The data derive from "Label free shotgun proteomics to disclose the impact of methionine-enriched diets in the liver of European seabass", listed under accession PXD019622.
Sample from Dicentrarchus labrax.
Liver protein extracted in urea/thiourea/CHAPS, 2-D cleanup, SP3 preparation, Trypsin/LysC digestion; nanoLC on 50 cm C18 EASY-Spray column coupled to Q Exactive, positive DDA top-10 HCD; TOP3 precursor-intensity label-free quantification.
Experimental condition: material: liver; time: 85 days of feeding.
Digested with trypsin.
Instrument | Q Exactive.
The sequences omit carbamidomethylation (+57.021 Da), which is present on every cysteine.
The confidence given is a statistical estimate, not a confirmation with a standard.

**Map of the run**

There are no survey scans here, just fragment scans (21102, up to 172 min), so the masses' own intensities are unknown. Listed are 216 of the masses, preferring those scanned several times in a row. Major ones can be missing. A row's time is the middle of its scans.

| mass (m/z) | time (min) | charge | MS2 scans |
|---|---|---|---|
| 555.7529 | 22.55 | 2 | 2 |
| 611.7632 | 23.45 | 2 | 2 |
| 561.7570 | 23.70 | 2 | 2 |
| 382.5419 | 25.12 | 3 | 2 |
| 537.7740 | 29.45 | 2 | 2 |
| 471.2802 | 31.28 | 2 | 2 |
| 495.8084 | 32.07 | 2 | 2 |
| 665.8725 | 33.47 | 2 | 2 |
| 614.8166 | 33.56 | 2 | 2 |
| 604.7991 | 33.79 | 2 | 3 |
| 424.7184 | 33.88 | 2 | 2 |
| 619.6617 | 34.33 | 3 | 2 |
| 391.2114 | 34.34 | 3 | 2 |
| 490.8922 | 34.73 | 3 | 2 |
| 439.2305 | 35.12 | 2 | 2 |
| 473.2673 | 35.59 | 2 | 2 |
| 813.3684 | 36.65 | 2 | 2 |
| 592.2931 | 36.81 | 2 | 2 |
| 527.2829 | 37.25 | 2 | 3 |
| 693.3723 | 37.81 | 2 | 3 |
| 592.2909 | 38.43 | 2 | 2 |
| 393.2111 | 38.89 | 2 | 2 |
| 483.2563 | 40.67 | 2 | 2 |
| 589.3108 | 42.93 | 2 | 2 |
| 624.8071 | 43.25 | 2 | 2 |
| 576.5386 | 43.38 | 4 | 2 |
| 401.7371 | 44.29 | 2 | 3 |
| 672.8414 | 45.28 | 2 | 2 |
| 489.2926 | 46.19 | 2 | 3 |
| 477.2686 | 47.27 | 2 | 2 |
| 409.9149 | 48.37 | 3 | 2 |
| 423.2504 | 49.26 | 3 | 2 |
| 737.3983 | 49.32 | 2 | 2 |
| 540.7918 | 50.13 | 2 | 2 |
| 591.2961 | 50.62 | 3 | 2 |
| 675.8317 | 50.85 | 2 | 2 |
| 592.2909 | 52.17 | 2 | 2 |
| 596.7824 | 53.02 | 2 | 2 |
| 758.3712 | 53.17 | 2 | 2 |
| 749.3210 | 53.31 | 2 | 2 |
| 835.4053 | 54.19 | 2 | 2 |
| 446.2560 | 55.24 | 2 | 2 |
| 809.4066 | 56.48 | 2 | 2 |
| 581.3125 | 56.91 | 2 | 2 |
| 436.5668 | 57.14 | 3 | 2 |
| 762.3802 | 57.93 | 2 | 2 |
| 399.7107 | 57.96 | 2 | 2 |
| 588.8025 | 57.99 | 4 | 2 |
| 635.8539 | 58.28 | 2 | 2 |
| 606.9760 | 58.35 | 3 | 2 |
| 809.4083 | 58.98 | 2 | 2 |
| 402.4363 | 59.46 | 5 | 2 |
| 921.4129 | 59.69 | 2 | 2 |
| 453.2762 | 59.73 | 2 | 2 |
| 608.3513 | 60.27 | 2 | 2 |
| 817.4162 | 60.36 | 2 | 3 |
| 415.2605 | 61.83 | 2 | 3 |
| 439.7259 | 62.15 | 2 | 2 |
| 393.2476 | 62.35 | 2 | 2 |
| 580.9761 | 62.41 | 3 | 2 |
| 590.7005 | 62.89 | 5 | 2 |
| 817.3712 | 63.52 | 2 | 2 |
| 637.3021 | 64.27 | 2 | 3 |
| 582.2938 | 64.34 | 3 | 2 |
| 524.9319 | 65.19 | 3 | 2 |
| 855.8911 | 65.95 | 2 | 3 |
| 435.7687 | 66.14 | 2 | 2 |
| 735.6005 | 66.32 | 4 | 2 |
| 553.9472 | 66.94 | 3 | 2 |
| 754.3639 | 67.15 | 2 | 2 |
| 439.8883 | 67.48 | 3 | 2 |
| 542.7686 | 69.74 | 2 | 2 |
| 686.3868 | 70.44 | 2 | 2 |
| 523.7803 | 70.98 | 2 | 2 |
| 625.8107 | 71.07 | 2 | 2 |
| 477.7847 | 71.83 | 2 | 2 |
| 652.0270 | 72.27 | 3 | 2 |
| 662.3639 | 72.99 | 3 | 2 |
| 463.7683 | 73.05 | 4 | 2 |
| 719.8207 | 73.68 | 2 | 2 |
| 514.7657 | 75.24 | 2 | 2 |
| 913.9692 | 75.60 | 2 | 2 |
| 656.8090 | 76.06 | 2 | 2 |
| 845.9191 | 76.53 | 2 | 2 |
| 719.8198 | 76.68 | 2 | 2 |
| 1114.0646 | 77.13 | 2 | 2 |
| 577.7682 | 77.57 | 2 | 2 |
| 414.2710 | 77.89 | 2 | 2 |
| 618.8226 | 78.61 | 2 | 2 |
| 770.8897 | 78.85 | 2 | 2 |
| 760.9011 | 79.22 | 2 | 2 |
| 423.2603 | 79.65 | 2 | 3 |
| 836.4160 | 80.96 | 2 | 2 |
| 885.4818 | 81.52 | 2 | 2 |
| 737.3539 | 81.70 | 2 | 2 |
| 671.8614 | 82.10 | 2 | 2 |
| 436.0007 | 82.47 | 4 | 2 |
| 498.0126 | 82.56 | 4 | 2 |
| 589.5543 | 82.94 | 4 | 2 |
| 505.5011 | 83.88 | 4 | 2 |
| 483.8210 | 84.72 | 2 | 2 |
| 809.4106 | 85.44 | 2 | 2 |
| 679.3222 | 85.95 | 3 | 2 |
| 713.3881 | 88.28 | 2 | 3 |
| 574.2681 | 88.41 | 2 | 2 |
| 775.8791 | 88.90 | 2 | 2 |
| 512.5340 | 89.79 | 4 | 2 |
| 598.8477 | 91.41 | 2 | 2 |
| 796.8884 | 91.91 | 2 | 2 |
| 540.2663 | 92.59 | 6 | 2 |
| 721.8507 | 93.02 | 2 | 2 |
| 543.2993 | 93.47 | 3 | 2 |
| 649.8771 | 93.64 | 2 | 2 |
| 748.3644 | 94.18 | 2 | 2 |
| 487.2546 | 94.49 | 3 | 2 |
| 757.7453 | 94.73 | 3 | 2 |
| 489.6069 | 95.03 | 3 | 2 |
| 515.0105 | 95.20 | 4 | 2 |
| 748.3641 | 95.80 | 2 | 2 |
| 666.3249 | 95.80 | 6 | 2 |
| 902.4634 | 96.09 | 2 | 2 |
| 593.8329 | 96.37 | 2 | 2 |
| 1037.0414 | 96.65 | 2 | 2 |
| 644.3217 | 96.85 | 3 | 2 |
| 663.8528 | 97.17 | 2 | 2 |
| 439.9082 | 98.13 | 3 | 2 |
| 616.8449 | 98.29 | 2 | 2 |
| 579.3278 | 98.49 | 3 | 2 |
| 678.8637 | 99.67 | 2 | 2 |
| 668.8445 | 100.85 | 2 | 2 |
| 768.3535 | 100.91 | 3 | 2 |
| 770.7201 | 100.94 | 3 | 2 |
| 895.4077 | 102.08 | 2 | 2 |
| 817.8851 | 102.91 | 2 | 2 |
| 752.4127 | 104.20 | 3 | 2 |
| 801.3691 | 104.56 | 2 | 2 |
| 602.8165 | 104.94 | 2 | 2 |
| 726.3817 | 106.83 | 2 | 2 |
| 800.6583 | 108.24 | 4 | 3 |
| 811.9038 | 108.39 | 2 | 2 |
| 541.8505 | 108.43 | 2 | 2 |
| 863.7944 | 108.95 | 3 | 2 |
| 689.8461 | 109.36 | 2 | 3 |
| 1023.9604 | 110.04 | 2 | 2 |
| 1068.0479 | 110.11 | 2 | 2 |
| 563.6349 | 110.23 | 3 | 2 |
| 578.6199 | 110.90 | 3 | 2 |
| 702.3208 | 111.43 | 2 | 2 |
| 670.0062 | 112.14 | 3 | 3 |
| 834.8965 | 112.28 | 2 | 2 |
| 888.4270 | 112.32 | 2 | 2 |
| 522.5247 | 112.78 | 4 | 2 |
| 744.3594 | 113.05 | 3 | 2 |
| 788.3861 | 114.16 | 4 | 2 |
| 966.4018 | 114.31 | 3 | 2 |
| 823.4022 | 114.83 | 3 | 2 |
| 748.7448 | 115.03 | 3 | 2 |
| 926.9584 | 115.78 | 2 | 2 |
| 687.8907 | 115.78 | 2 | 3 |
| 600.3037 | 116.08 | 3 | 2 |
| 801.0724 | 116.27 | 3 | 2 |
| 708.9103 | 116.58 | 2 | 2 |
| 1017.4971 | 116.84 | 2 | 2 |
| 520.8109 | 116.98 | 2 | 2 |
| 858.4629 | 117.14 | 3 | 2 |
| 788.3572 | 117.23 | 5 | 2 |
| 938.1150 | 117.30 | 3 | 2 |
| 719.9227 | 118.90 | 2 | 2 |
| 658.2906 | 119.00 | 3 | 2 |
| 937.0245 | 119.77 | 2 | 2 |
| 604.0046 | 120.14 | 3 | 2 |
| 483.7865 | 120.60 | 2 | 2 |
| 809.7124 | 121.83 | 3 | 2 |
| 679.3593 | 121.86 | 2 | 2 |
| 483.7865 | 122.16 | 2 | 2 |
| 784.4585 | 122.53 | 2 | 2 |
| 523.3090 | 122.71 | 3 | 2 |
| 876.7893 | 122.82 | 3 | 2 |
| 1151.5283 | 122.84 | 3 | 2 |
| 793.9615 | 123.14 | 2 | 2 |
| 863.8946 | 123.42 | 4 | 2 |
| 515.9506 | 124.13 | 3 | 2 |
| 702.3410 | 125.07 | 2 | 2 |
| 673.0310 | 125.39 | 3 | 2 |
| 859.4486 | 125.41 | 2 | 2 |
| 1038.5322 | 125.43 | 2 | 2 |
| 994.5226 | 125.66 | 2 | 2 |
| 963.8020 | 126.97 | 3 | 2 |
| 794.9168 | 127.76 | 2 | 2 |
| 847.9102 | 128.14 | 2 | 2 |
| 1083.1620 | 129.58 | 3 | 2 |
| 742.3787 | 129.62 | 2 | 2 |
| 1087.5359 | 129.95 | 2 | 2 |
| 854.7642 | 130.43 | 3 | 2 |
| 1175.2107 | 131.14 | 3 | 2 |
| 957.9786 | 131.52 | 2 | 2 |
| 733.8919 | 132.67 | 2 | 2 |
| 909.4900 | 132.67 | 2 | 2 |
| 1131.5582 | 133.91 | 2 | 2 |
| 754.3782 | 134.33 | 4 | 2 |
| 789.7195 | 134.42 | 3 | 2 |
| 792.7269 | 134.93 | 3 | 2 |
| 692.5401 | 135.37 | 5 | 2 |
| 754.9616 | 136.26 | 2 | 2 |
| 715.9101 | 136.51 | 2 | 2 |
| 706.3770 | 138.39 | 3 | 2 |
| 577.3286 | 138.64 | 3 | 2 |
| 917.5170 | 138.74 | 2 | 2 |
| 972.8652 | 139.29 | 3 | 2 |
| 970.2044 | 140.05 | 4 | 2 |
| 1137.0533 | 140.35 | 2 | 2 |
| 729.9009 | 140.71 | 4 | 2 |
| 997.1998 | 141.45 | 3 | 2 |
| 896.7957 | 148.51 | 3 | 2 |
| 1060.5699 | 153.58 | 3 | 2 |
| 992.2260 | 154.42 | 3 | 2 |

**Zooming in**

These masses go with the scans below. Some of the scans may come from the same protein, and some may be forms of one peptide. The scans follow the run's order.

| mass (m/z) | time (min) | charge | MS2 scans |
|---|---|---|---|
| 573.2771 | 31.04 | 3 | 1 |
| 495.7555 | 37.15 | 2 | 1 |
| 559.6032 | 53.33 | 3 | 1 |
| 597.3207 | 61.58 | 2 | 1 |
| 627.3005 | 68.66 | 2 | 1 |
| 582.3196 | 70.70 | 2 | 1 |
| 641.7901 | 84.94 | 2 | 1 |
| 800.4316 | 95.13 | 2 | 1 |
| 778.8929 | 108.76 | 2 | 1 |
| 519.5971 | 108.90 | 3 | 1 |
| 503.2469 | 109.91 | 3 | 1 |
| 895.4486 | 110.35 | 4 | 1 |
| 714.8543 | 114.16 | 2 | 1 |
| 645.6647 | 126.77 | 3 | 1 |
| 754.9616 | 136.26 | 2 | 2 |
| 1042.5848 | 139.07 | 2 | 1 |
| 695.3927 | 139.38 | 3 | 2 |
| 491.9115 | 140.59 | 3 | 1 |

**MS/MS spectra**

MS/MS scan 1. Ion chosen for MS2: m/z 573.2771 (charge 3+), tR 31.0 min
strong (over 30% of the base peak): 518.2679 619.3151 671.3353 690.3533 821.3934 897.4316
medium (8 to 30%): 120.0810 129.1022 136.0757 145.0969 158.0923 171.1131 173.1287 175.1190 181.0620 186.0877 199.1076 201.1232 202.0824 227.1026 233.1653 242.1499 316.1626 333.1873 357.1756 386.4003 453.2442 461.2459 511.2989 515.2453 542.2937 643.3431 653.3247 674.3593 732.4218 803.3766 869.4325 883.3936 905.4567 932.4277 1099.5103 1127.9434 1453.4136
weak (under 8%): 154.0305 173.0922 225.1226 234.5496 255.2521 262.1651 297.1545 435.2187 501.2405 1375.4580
Call: KGDGLAEPEMATGQSAR (confidence 0.99)
Fragment annotation: {"145.0969": "internal-AT-CO", "158.0923": "y1-NH3", "171.1131": "internal-GL", "173.0922": "internal-AT", "175.1190": "y1", "186.0877": "internal-GQ", "199.1076": "internal-EP-CO", "227.1026": "internal-EP", "242.1499": "internal-GLA", "316.1626": "y3-NH3", "333.1873": "y3", "357.1756": "internal-DGLA", "453.2442": "b5-H2O", "461.2459": "y4", "501.2405": "y5-NH3", "515.2453": "y10-H2O 2+", "518.2679": "y5", "542.2937": "b6", "619.3151": "y6", "643.3431": "a7", "653.3247": "b7-H2O", "671.3353": "b7", "690.3533": "y7", "803.3766": "y8-H2O", "821.3934": "y8", "869.4325": "a9", "897.4316": "b9", "932.4277": "y9-H2O", "1099.5103": "b11"}

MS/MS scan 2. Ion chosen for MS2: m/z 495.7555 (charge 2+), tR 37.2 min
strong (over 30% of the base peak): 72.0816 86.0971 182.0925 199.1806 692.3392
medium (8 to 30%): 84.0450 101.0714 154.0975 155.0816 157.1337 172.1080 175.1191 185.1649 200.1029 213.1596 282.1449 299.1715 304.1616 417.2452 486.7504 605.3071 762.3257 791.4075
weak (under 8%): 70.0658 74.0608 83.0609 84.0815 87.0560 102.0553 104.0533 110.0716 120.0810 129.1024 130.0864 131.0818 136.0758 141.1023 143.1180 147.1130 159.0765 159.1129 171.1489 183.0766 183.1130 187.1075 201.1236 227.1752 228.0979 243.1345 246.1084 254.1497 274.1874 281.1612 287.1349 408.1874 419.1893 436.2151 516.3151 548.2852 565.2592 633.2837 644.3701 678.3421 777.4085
Call: QAVSGMLER (confidence 0.99)
Fragment annotation: {"72.0816": "Imm-V", "84.0450": "Imm-E-H2O", "86.0971": "Imm-L/I", "101.0714": "a1", "102.0553": "Imm-E", "104.0533": "Imm-M", "159.1129": "internal-VS-CO", "172.1080": "a2", "175.1191": "y1", "182.0925": "b2-H2O", "183.0766": "b2-NH3", "187.1075": "internal-VS", "200.1029": "b2", "243.1345": "internal-LE", "281.1612": "b3-H2O", "282.1449": "b3-NH3", "287.1349": "y2-NH3", "299.1715": "b3", "304.1616": "y2", "417.2452": "y3", "486.7504": "precursor-H2O 2+", "548.2852": "y4", "605.3071": "y5", "692.3392": "y6", "791.4075": "y7"}

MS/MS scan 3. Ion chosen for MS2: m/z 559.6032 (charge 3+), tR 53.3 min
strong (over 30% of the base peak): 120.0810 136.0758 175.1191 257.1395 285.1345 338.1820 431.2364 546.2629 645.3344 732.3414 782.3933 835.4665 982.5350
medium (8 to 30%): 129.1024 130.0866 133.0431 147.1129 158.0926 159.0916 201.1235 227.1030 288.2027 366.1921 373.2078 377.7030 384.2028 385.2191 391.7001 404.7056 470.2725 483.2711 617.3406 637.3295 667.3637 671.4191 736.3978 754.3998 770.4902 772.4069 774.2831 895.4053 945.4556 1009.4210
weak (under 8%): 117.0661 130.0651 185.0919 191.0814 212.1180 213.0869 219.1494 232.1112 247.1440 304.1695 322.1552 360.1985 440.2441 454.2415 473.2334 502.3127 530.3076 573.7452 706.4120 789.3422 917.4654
Call: DIRPYHYWDAANR (confidence 0.99)
Fragment annotation: {"136.0758": "Imm-Y", "158.0926": "y1-NH3", "159.0916": "Imm-W", "175.1191": "y1", "201.1235": "a2", "360.1985": "y3", "385.2191": "b3", "391.7001": "b6 2+", "431.2364": "y4", "473.2334": "b7 2+", "530.3076": "internal-IRPY", "546.2629": "y5", "617.3406": "a5", "645.3344": "b5", "732.3414": "y6", "754.3998": "a6", "782.3933": "b6", "895.4053": "y7", "917.4654": "a7", "945.4556": "b7"}

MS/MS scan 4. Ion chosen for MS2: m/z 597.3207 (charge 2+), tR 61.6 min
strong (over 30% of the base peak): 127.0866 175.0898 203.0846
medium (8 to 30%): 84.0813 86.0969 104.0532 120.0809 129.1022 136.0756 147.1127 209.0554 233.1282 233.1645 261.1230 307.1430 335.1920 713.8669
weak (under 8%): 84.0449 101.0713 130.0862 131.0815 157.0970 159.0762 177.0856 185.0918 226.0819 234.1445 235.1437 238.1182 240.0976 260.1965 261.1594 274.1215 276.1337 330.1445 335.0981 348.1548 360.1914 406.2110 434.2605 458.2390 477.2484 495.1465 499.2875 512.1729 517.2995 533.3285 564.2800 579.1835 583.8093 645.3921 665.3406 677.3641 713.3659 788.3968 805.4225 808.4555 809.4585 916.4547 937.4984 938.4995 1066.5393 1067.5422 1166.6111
Call: IFQQLSAVCK (confidence 0.99)
Fragment annotation: {"84.0449": "Imm-Q-NH3", "84.0813": "Imm-K-NH3", "86.0969": "Imm-L/I", "101.0713": "Imm-Q", "120.0809": "Imm-F", "129.1022": "y1-H2O", "130.0862": "y1-NH3", "147.1127": "y1", "233.1645": "a2", "261.1594": "b2", "307.1430": "y2", "406.2110": "y3", "458.2390": "y8-H2O 2+", "477.2484": "y4", "564.2800": "y5", "677.3641": "y6", "788.3968": "y7-NH3", "805.4225": "y7", "916.4547": "y8-NH3"}

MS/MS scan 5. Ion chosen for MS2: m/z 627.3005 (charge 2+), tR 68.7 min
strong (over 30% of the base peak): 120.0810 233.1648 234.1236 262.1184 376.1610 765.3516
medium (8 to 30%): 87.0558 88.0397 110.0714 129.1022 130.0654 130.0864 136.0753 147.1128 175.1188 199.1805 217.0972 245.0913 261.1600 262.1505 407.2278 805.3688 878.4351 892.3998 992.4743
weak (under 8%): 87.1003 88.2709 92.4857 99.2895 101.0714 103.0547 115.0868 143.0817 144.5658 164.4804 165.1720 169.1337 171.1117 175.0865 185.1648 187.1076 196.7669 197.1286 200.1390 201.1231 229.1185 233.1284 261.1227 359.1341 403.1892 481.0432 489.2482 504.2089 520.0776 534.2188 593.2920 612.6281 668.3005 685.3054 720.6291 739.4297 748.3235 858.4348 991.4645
Call: NFNLPYQDSR (confidence 0.99)
Fragment annotation: {"87.0558": "a1", "88.0397": "Imm-D", "101.0714": "Imm-Q", "120.0810": "Imm-F", "136.0753": "Imm-Y", "175.1188": "y1", "233.1284": "internal-PY-CO", "234.1236": "a2", "245.0913": "b2-NH3", "261.1227": "internal-PY", "262.1184": "b2", "262.1505": "y2", "359.1341": "b3-NH3", "376.1610": "b3", "489.2482": "b4", "504.2089": "internal-PYQD", "668.3005": "y5", "748.3235": "y6-NH3", "765.3516": "y6", "878.4351": "y7", "992.4743": "y8"}

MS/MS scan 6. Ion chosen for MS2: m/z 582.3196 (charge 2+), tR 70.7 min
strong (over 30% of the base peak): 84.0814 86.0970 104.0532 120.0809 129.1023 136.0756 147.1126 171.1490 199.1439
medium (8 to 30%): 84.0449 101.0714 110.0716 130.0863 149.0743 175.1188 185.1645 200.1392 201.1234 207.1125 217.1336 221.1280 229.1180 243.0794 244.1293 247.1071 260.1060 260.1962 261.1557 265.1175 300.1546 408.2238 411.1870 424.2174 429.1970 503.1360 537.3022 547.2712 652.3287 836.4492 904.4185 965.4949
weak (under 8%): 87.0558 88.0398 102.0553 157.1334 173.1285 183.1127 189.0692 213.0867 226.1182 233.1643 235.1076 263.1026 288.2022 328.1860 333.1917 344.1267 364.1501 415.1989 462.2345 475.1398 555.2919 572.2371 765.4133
Call: VVEALDLYNK (confidence 0.99)
Fragment annotation: {"84.0449": "Imm-E-H2O", "84.0814": "Imm-K-NH3", "86.0970": "Imm-L/I", "87.0558": "Imm-N", "88.0398": "Imm-D", "102.0553": "Imm-E", "129.1023": "y1-H2O", "130.0863": "y1-NH3", "136.0756": "Imm-Y", "147.1126": "y1", "171.1490": "a2", "199.1439": "b2", "201.1234": "internal-VE-CO", "229.1180": "internal-VE", "244.1293": "y2-NH3", "261.1557": "y2", "300.1546": "internal-VEA", "328.1860": "b3", "424.2174": "y3", "429.1970": "internal-EALD", "537.3022": "y4", "652.3287": "y5", "765.4133": "y6", "836.4492": "y7", "965.4949": "y8"}

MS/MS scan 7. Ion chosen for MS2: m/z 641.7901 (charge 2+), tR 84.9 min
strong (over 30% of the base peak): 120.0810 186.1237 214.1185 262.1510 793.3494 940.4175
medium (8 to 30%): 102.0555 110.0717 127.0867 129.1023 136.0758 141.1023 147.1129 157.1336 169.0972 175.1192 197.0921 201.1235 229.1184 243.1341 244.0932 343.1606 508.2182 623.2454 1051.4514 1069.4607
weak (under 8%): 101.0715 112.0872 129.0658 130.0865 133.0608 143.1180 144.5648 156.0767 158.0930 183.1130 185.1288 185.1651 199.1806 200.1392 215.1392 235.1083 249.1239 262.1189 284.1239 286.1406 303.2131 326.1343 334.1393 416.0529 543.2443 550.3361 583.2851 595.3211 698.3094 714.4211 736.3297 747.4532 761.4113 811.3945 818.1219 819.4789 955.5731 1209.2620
Call: NVEFGIDMDSR (confidence 0.99)
Fragment annotation: {"102.0555": "Imm-E", "112.0872": "Imm-R-NH3", "120.0810": "Imm-F", "158.0930": "y1-NH3", "175.1192": "y1", "186.1237": "a2", "197.0921": "b2-NH3", "201.1235": "internal-VE-CO", "214.1185": "b2", "229.1184": "internal-VE", "262.1510": "y2", "286.1406": "internal-GID", "326.1343": "b3-NH3", "334.1393": "internal-EFG", "343.1606": "b3", "508.2182": "y4", "623.2454": "y5", "736.3297": "y6", "793.3494": "y7", "940.4175": "y8", "1051.4514": "y9-H2O", "1069.4607": "y9"}

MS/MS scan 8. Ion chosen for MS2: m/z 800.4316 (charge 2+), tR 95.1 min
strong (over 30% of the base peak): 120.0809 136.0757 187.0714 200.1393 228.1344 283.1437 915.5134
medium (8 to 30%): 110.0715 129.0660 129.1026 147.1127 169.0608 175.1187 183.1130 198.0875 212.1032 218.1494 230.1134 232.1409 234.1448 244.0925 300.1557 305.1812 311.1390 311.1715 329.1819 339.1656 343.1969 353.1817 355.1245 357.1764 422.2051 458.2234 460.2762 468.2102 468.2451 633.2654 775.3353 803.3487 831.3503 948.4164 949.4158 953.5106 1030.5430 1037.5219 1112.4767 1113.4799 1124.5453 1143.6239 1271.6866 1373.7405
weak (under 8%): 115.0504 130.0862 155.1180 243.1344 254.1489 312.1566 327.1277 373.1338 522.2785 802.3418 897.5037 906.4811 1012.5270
Call: NITQLDPGSTLLEAK (confidence 0.99)
Fragment annotation: {"129.1026": "y1-H2O", "130.0862": "y1-NH3", "147.1127": "y1", "200.1393": "a2", "218.1494": "y2", "228.1344": "b2", "311.1715": "b3-H2O", "312.1566": "b3-NH3", "329.1819": "b3", "343.1969": "internal-ITQ", "357.1764": "internal-QLD", "458.2234": "internal-TQLD", "460.2762": "y4", "897.5037": "y9-H2O", "915.5134": "y9", "1012.5270": "y10-H2O", "1030.5430": "y10", "1143.6239": "y11", "1271.6866": "y12"}
Further peaks fit a co-eluting peptide: EGGELYFSDMYASK/2 at m/z 798.85, with b2 187.0714, y2 234.1448, b3 244.0925, y3 305.1812, b4 373.1338, y4 468.2451, y8 948.4164

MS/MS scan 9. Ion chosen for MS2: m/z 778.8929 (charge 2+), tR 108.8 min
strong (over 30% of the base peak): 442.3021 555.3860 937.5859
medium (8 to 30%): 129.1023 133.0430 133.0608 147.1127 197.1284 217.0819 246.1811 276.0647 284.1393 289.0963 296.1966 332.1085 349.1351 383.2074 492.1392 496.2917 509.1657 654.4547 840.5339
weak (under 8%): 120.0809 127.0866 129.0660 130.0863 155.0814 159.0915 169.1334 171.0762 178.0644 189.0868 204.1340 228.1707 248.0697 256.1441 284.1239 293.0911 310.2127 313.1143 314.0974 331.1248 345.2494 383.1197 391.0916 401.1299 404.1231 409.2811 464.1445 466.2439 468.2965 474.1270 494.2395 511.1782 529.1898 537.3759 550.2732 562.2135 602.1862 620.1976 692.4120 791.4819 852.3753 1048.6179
Call: TDDCQPWVLPVVK (confidence 0.99)
Fragment annotation: {"129.1023": "y1-H2O", "130.0863": "y1-NH3", "133.0430": "Imm-C(cam)", "147.1127": "y1", "159.0915": "Imm-W", "169.1334": "internal-PV-CO", "189.0868": "a2", "197.1284": "internal-PV", "217.0819": "b2", "228.1707": "y2-H2O", "246.1811": "y2", "248.0697": "internal-DC-CO", "256.1441": "internal-PW-CO", "276.0647": "internal-DC", "284.1393": "internal-PW", "289.0963": "internal-CQ", "296.1966": "internal-PVV", "310.2127": "internal-VLP", "314.0974": "b3-H2O", "332.1085": "b3", "345.2494": "y3", "383.2074": "internal-PWV", "391.0916": "internal-DDC", "404.1231": "internal-DCQ", "409.2811": "internal-VLPV", "442.3021": "y4", "464.1445": "a4", "474.1270": "b4-H2O", "492.1392": "b4", "496.2917": "internal-PWVL", "555.3860": "y5", "602.1862": "b5-H2O", "620.1976": "b5", "654.4547": "y6", "692.4120": "internal-PWVLPV", "840.5339": "y7", "937.5859": "y8", "1048.6179": "y9-NH3"}

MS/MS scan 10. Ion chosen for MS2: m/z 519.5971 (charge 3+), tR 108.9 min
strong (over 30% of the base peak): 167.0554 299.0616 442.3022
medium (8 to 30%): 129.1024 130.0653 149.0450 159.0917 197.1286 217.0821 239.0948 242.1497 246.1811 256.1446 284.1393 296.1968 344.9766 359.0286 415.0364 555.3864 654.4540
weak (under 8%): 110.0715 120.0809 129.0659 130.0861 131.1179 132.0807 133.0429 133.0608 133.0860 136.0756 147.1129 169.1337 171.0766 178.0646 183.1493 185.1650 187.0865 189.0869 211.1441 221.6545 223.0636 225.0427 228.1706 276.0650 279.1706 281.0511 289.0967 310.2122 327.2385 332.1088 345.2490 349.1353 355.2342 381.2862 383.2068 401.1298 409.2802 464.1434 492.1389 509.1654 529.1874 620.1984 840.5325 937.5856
Same neutral mass as scan 9, in a different charge state and at about the same time. The peaks in common include scan 9's y1, y2, y3, y4, y5, y6, y7 and y8.
Call: TDDCQPWVLPVVK (confidence 0.99)
Fragment annotation: {"129.1024": "y1-H2O", "130.0861": "y1-NH3", "133.0429": "Imm-C(cam)", "147.1129": "y1", "159.0917": "Imm-W", "189.0869": "a2", "217.0821": "b2", "221.6545": "y4 2+", "228.1706": "y2-H2O", "246.1811": "y2", "296.1968": "internal-PVV", "310.2122": "internal-VLP", "327.2385": "y3-H2O", "332.1088": "b3", "345.2490": "y3", "383.2068": "internal-PWV", "409.2802": "internal-VLPV", "442.3022": "y4", "464.1434": "a4", "492.1389": "b4", "555.3864": "y5", "620.1984": "b5", "654.4540": "y6", "840.5325": "y7", "937.5856": "y8"}

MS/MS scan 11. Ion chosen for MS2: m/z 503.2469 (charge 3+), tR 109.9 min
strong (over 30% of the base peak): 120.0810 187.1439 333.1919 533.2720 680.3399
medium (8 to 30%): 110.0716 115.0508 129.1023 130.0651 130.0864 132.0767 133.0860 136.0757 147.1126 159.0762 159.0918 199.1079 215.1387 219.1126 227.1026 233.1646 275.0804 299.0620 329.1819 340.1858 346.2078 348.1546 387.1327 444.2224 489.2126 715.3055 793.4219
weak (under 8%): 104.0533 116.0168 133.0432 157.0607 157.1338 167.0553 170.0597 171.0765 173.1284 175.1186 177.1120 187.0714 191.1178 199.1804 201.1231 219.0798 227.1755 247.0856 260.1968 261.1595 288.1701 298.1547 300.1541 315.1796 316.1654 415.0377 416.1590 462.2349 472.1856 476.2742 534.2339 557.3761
Call: TLNCPELFAEWK (confidence 0.99)
Fragment annotation: {"120.0810": "Imm-F", "129.1023": "y1-H2O", "130.0864": "y1-NH3", "133.0432": "Imm-C(cam)", "147.1126": "y1", "159.0918": "Imm-W", "187.1439": "a2", "191.1178": "internal-FA-CO", "199.1079": "internal-PE-CO", "215.1387": "b2", "219.1126": "internal-FA", "227.1026": "internal-PE", "233.1646": "internal-LF-CO", "247.0856": "internal-NC-CO", "261.1595": "internal-LF", "275.0804": "internal-NC", "315.1796": "y2-H2O", "316.1654": "y2-NH3", "329.1819": "b3", "333.1919": "y2", "340.1858": "internal-PEL", "348.1546": "internal-FAE", "387.1327": "internal-CPE", "444.2224": "y3-H2O", "462.2349": "y3", "472.1856": "b4-NH3", "489.2126": "b4", "533.2720": "y4", "534.2339": "internal-FAEW", "680.3399": "y5", "715.3055": "b6", "793.4219": "y6"}

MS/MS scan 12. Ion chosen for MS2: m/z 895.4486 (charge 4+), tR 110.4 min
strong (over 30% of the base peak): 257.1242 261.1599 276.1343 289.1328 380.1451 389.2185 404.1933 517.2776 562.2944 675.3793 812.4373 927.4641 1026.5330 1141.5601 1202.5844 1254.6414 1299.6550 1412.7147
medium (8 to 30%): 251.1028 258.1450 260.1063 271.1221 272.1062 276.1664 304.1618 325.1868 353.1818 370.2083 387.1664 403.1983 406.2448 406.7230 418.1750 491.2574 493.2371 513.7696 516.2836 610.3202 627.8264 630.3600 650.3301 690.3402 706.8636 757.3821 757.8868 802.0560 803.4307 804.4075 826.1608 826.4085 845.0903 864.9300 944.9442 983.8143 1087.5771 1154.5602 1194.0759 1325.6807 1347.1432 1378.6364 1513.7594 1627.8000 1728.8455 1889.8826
Call: IFQQLSAVCKPGTFLCTNTSALDVDHLASQTR (confidence 0.99)
Fragment annotation: {"257.1242": "internal-QQ", "258.1450": "internal-SAV", "260.1063": "internal-VC", "261.1599": "b2", "276.1343": "internal-FQ", "276.1664": "y2", "289.1328": "internal-CK", "370.2083": "internal-QQL", "389.2185": "b3", "403.1983": "internal-PGTF", "404.1933": "internal-FQQ", "406.7230": "y7 2+", "418.1750": "internal-SAVC", "491.2574": "y4", "513.7696": "y9 2+", "516.2836": "internal-PGTFL", "517.2776": "b4", "562.2944": "y5", "627.8264": "y11 2+", "630.3600": "b5", "675.3793": "y6", "706.8636": "y13 2+", "757.3821": "y14 2+", "757.8868": "y14 2+ 13C", "802.0560": "y22 3+", "812.4373": "y7", "864.9300": "y16 2+", "927.4641": "y8", "944.9442": "y17 2+", "983.8143": "y27 3+", "1026.5330": "y9", "1141.5601": "y10", "1154.5602": "b21-NH3 2+", "1194.0759": "y22-NH3 2+", "1202.5844": "y22 2+", "1254.6414": "y11", "1325.6807": "y12", "1412.7147": "y13", "1513.7594": "y14", "1627.8000": "y15", "1728.8455": "y16"}

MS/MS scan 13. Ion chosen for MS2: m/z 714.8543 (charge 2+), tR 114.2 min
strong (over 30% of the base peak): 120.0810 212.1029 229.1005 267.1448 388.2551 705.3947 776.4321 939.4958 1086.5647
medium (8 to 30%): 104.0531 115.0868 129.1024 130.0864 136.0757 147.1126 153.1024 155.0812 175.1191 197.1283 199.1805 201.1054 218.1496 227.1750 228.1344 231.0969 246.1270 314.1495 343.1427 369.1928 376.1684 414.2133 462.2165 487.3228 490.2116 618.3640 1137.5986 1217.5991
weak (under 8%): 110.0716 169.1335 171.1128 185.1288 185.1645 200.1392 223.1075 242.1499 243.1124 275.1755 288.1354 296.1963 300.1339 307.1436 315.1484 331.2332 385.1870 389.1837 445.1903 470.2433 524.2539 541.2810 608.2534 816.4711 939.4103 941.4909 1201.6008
Call: GGPMFYASMVGLAK (confidence 0.99)
Fragment annotation: {"104.0531": "Imm-M", "120.0810": "Imm-F", "129.1024": "y1-H2O", "130.0864": "y1-NH3", "136.0757": "Imm-Y", "147.1126": "y1", "155.0812": "internal-GP", "171.1128": "internal-GL", "185.1288": "internal-LA", "200.1392": "y2-H2O", "201.1054": "internal-PM-CO", "212.1029": "b3", "218.1496": "y2", "229.1005": "internal-PM", "242.1499": "internal-GLA", "288.1354": "internal-MVG", "315.1484": "a4", "331.2332": "y3", "343.1427": "b4", "376.1684": "internal-PMF", "388.2551": "y4", "389.1837": "internal-ASMV", "462.2165": "a5", "487.3228": "y5", "490.2116": "b5", "618.3640": "y6", "705.3947": "y7", "776.4321": "y8", "939.4958": "y9", "1086.5647": "y10", "1217.5991": "y11"}

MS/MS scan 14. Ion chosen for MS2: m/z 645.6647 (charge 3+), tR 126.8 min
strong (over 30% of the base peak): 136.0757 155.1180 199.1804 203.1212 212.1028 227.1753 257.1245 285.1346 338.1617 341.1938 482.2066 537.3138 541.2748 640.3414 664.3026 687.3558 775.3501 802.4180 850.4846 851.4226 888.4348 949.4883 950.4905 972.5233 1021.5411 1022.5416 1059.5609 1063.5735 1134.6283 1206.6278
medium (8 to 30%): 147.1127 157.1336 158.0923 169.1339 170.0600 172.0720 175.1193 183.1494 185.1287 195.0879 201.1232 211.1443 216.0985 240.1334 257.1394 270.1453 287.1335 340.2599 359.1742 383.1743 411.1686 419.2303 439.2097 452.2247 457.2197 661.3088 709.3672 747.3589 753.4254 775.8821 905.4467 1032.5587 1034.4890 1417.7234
Call: VMSSLPNFSGIFTHLER (confidence 0.90)
Fragment annotation: {"158.0923": "y1-NH3", "175.1193": "y1", "203.1212": "a2", "287.1335": "y2-NH3", "709.3672": "y12 2+", "802.4180": "y6", "972.5233": "y8", "1059.5609": "y9", "1206.6278": "y10", "1417.7234": "y12"}
Further peaks fit a co-eluting peptide: HFATFGNLSTNAAILGNPLVAEHGK/4 at m/z 645.59, with y1 147.1127, b2 285.1346, y3 341.1938, b4 457.2197, y5 541.2748, y6 640.3414, b6 661.3088, y7 753.4254, b7 775.3501, y8 850.4846, b8 888.4348, y10 1021.5411, y11 1134.6283

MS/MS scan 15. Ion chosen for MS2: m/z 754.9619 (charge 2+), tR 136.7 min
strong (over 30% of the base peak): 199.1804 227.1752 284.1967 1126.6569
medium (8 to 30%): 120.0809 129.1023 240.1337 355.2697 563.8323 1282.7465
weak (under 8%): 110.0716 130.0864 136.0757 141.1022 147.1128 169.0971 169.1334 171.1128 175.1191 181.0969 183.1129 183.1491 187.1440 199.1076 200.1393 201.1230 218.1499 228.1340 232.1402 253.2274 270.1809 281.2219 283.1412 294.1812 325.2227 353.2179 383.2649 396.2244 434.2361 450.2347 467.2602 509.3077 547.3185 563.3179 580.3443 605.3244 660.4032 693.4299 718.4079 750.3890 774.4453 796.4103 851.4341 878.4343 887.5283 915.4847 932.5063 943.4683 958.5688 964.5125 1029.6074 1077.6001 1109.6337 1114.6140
Call: LIGVPAALNLITTGR (confidence 0.99)
Fragment annotation: {"141.1022": "internal-PA-CO", "169.0971": "internal-PA", "171.1128": "internal-IG", "175.1191": "y1", "199.1804": "a2", "200.1393": "internal-LN-CO", "227.1752": "b2", "228.1340": "internal-LN", "232.1402": "y2", "240.1337": "internal-PAA", "270.1809": "internal-IGV", "284.1967": "b3", "353.2179": "internal-PAAL", "355.2697": "a4", "383.2649": "b4", "434.2361": "y4", "467.2602": "internal-PAALN", "547.3185": "y5", "563.8323": "y11 2+", "580.3443": "internal-PAALNL", "660.4032": "y6", "774.4453": "y7", "887.5283": "y8", "958.5688": "y9", "1029.6074": "y10", "1109.6337": "y11-NH3", "1126.6569": "y11", "1282.7465": "y13"}

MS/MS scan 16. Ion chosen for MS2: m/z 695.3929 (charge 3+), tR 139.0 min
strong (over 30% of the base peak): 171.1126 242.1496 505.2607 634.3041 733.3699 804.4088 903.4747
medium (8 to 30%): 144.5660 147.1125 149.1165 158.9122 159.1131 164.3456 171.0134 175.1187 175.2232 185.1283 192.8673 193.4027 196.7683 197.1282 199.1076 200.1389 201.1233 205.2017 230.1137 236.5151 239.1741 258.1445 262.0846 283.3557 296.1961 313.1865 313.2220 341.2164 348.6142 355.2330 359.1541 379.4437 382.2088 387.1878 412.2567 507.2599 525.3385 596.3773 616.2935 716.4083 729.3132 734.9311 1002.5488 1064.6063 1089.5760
Call: GIAVALAQTGLSVVAVETQEK (confidence 0.99)
Fragment annotation: {"147.1125": "y1", "171.1126": "b2", "185.1283": "internal-IA", "201.1233": "internal-LS", "230.1137": "internal-QT", "242.1496": "b3", "258.1445": "y2-H2O", "313.1865": "internal-LAQ", "313.2220": "a4", "341.2164": "b4", "355.2330": "internal-IAVA", "359.1541": "internal-ETQ", "387.1878": "y3-NH3", "412.2567": "b5", "505.2607": "y4", "525.3385": "b6", "596.3773": "b7", "616.2935": "y5-H2O", "634.3041": "y5", "733.3699": "y6", "804.4088": "y7", "903.4747": "y8", "1002.5488": "y9", "1064.6063": "b12-H2O", "1089.5760": "y10"}

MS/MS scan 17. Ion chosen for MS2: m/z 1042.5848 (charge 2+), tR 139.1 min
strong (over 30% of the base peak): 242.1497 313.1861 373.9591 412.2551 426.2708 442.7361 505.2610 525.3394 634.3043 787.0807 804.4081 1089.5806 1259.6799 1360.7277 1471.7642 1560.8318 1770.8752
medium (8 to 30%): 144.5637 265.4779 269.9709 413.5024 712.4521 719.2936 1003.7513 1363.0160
Same neutral mass as scan 16, in a different charge state and at about the same time. Shared peaks include that scan's b3, b5, b6, y4, y5, y7 and y10.
Call: GIAVALAQTGLSVVAVETQEK (confidence 0.90)
Fragment annotation: {"242.1497": "b3", "313.1861": "internal-LAQ", "412.2551": "b5", "505.2610": "y4", "525.3394": "b6", "634.3043": "y5", "804.4081": "y7", "1089.5806": "y10", "1259.6799": "y12", "1360.7277": "y13", "1471.7642": "y14-NH3"}

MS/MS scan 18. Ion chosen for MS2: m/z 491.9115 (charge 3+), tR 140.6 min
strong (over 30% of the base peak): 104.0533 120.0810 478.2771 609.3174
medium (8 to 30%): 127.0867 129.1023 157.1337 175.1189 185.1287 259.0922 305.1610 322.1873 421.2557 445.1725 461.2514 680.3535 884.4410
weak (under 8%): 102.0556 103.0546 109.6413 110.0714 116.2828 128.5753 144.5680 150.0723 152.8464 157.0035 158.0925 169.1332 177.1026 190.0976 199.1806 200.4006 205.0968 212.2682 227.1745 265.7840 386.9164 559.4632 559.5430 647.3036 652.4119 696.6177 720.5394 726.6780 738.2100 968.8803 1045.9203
Call: ALEEFGFAMGVFR (confidence 0.99)
Fragment annotation: {"102.0556": "Imm-E", "104.0533": "Imm-M", "120.0810": "Imm-F", "157.1337": "a2", "158.0925": "y1-NH3", "175.1189": "y1", "177.1026": "internal-FG-CO", "185.1287": "b2", "205.0968": "internal-FG", "259.0922": "internal-EE", "305.1610": "y5 2+", "322.1873": "y2", "421.2557": "y3", "461.2514": "y4-NH3", "478.2771": "y4", "609.3174": "y5", "647.3036": "b6", "680.3535": "y6", "884.4410": "y8"}

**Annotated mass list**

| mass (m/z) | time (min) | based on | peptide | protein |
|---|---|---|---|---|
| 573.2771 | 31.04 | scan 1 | KGDGLAEPEMATGQSAR | ehhadh |
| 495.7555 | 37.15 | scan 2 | QAVSGMLER | ehhadh |
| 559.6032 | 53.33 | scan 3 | DIRPYHYWDAANR | Aspartate aminotransferase (A0A8C4DXH3) |
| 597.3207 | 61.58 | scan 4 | IFQQLSAVCK | ehhadh |
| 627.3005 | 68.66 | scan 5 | NFNLPYQDSR | abcf1 |
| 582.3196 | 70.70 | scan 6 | VVEALDLYNK | stam2 |
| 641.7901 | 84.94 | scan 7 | NVEFGIDMDSR | abcf1 |
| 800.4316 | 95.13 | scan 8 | NITQLDPGSTLLEAK | faf1 |
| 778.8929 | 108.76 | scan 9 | TDDCQPWVLPVVK | Aspartate aminotransferase (A0A8C4DXH3) |
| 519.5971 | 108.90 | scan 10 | TDDCQPWVLPVVK | Aspartate aminotransferase (A0A8C4DXH3) |
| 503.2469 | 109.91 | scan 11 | TLNCPELFAEWK | Aspartate aminotransferase (A0A8C4DXH3) |
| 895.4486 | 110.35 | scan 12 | IFQQLSAVCKPGTFLCTNTSALDVDHLASQTR | ehhadh |
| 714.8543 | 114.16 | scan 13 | GGPMFYASMVGLAK | ehhadh |
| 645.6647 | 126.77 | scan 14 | VMSSLPNFSGIFTHLER | qki2 |
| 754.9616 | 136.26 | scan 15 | LIGVPAALNLITTGR | ehhadh |
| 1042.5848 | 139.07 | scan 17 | GIAVALAQTGLSVVAVETQEK | ehhadh |
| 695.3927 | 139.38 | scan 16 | GIAVALAQTGLSVVAVETQEK | ehhadh |
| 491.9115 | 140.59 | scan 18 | ALEEFGFAMGVFR | ehhadh |

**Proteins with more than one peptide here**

- Scans 1, 2, 4, 12, 13, 15, 16, 17 and 18: 8 peptides of Peroxisomal bifunctional enzyme (ehhadh, A0A8C4NT06). These scans cover residues 141-155, 310-330, 337-345, 388-419, 504-516, 531-547 and 657-670 of its 719 residues.
- Scans 3, 9, 10 and 11: 3 peptides of Aspartate aminotransferase (A0A8C4DXH3). These scans cover residues 46-58, 158-170 and 295-306 of its 398 residues.
- Scans 5 and 7: 2 peptides of ATP-binding cassette sub-family F member 1 (abcf1, A0A8P4KAD4). These scans cover residues 652-662 and 723-732 of its 854 residues.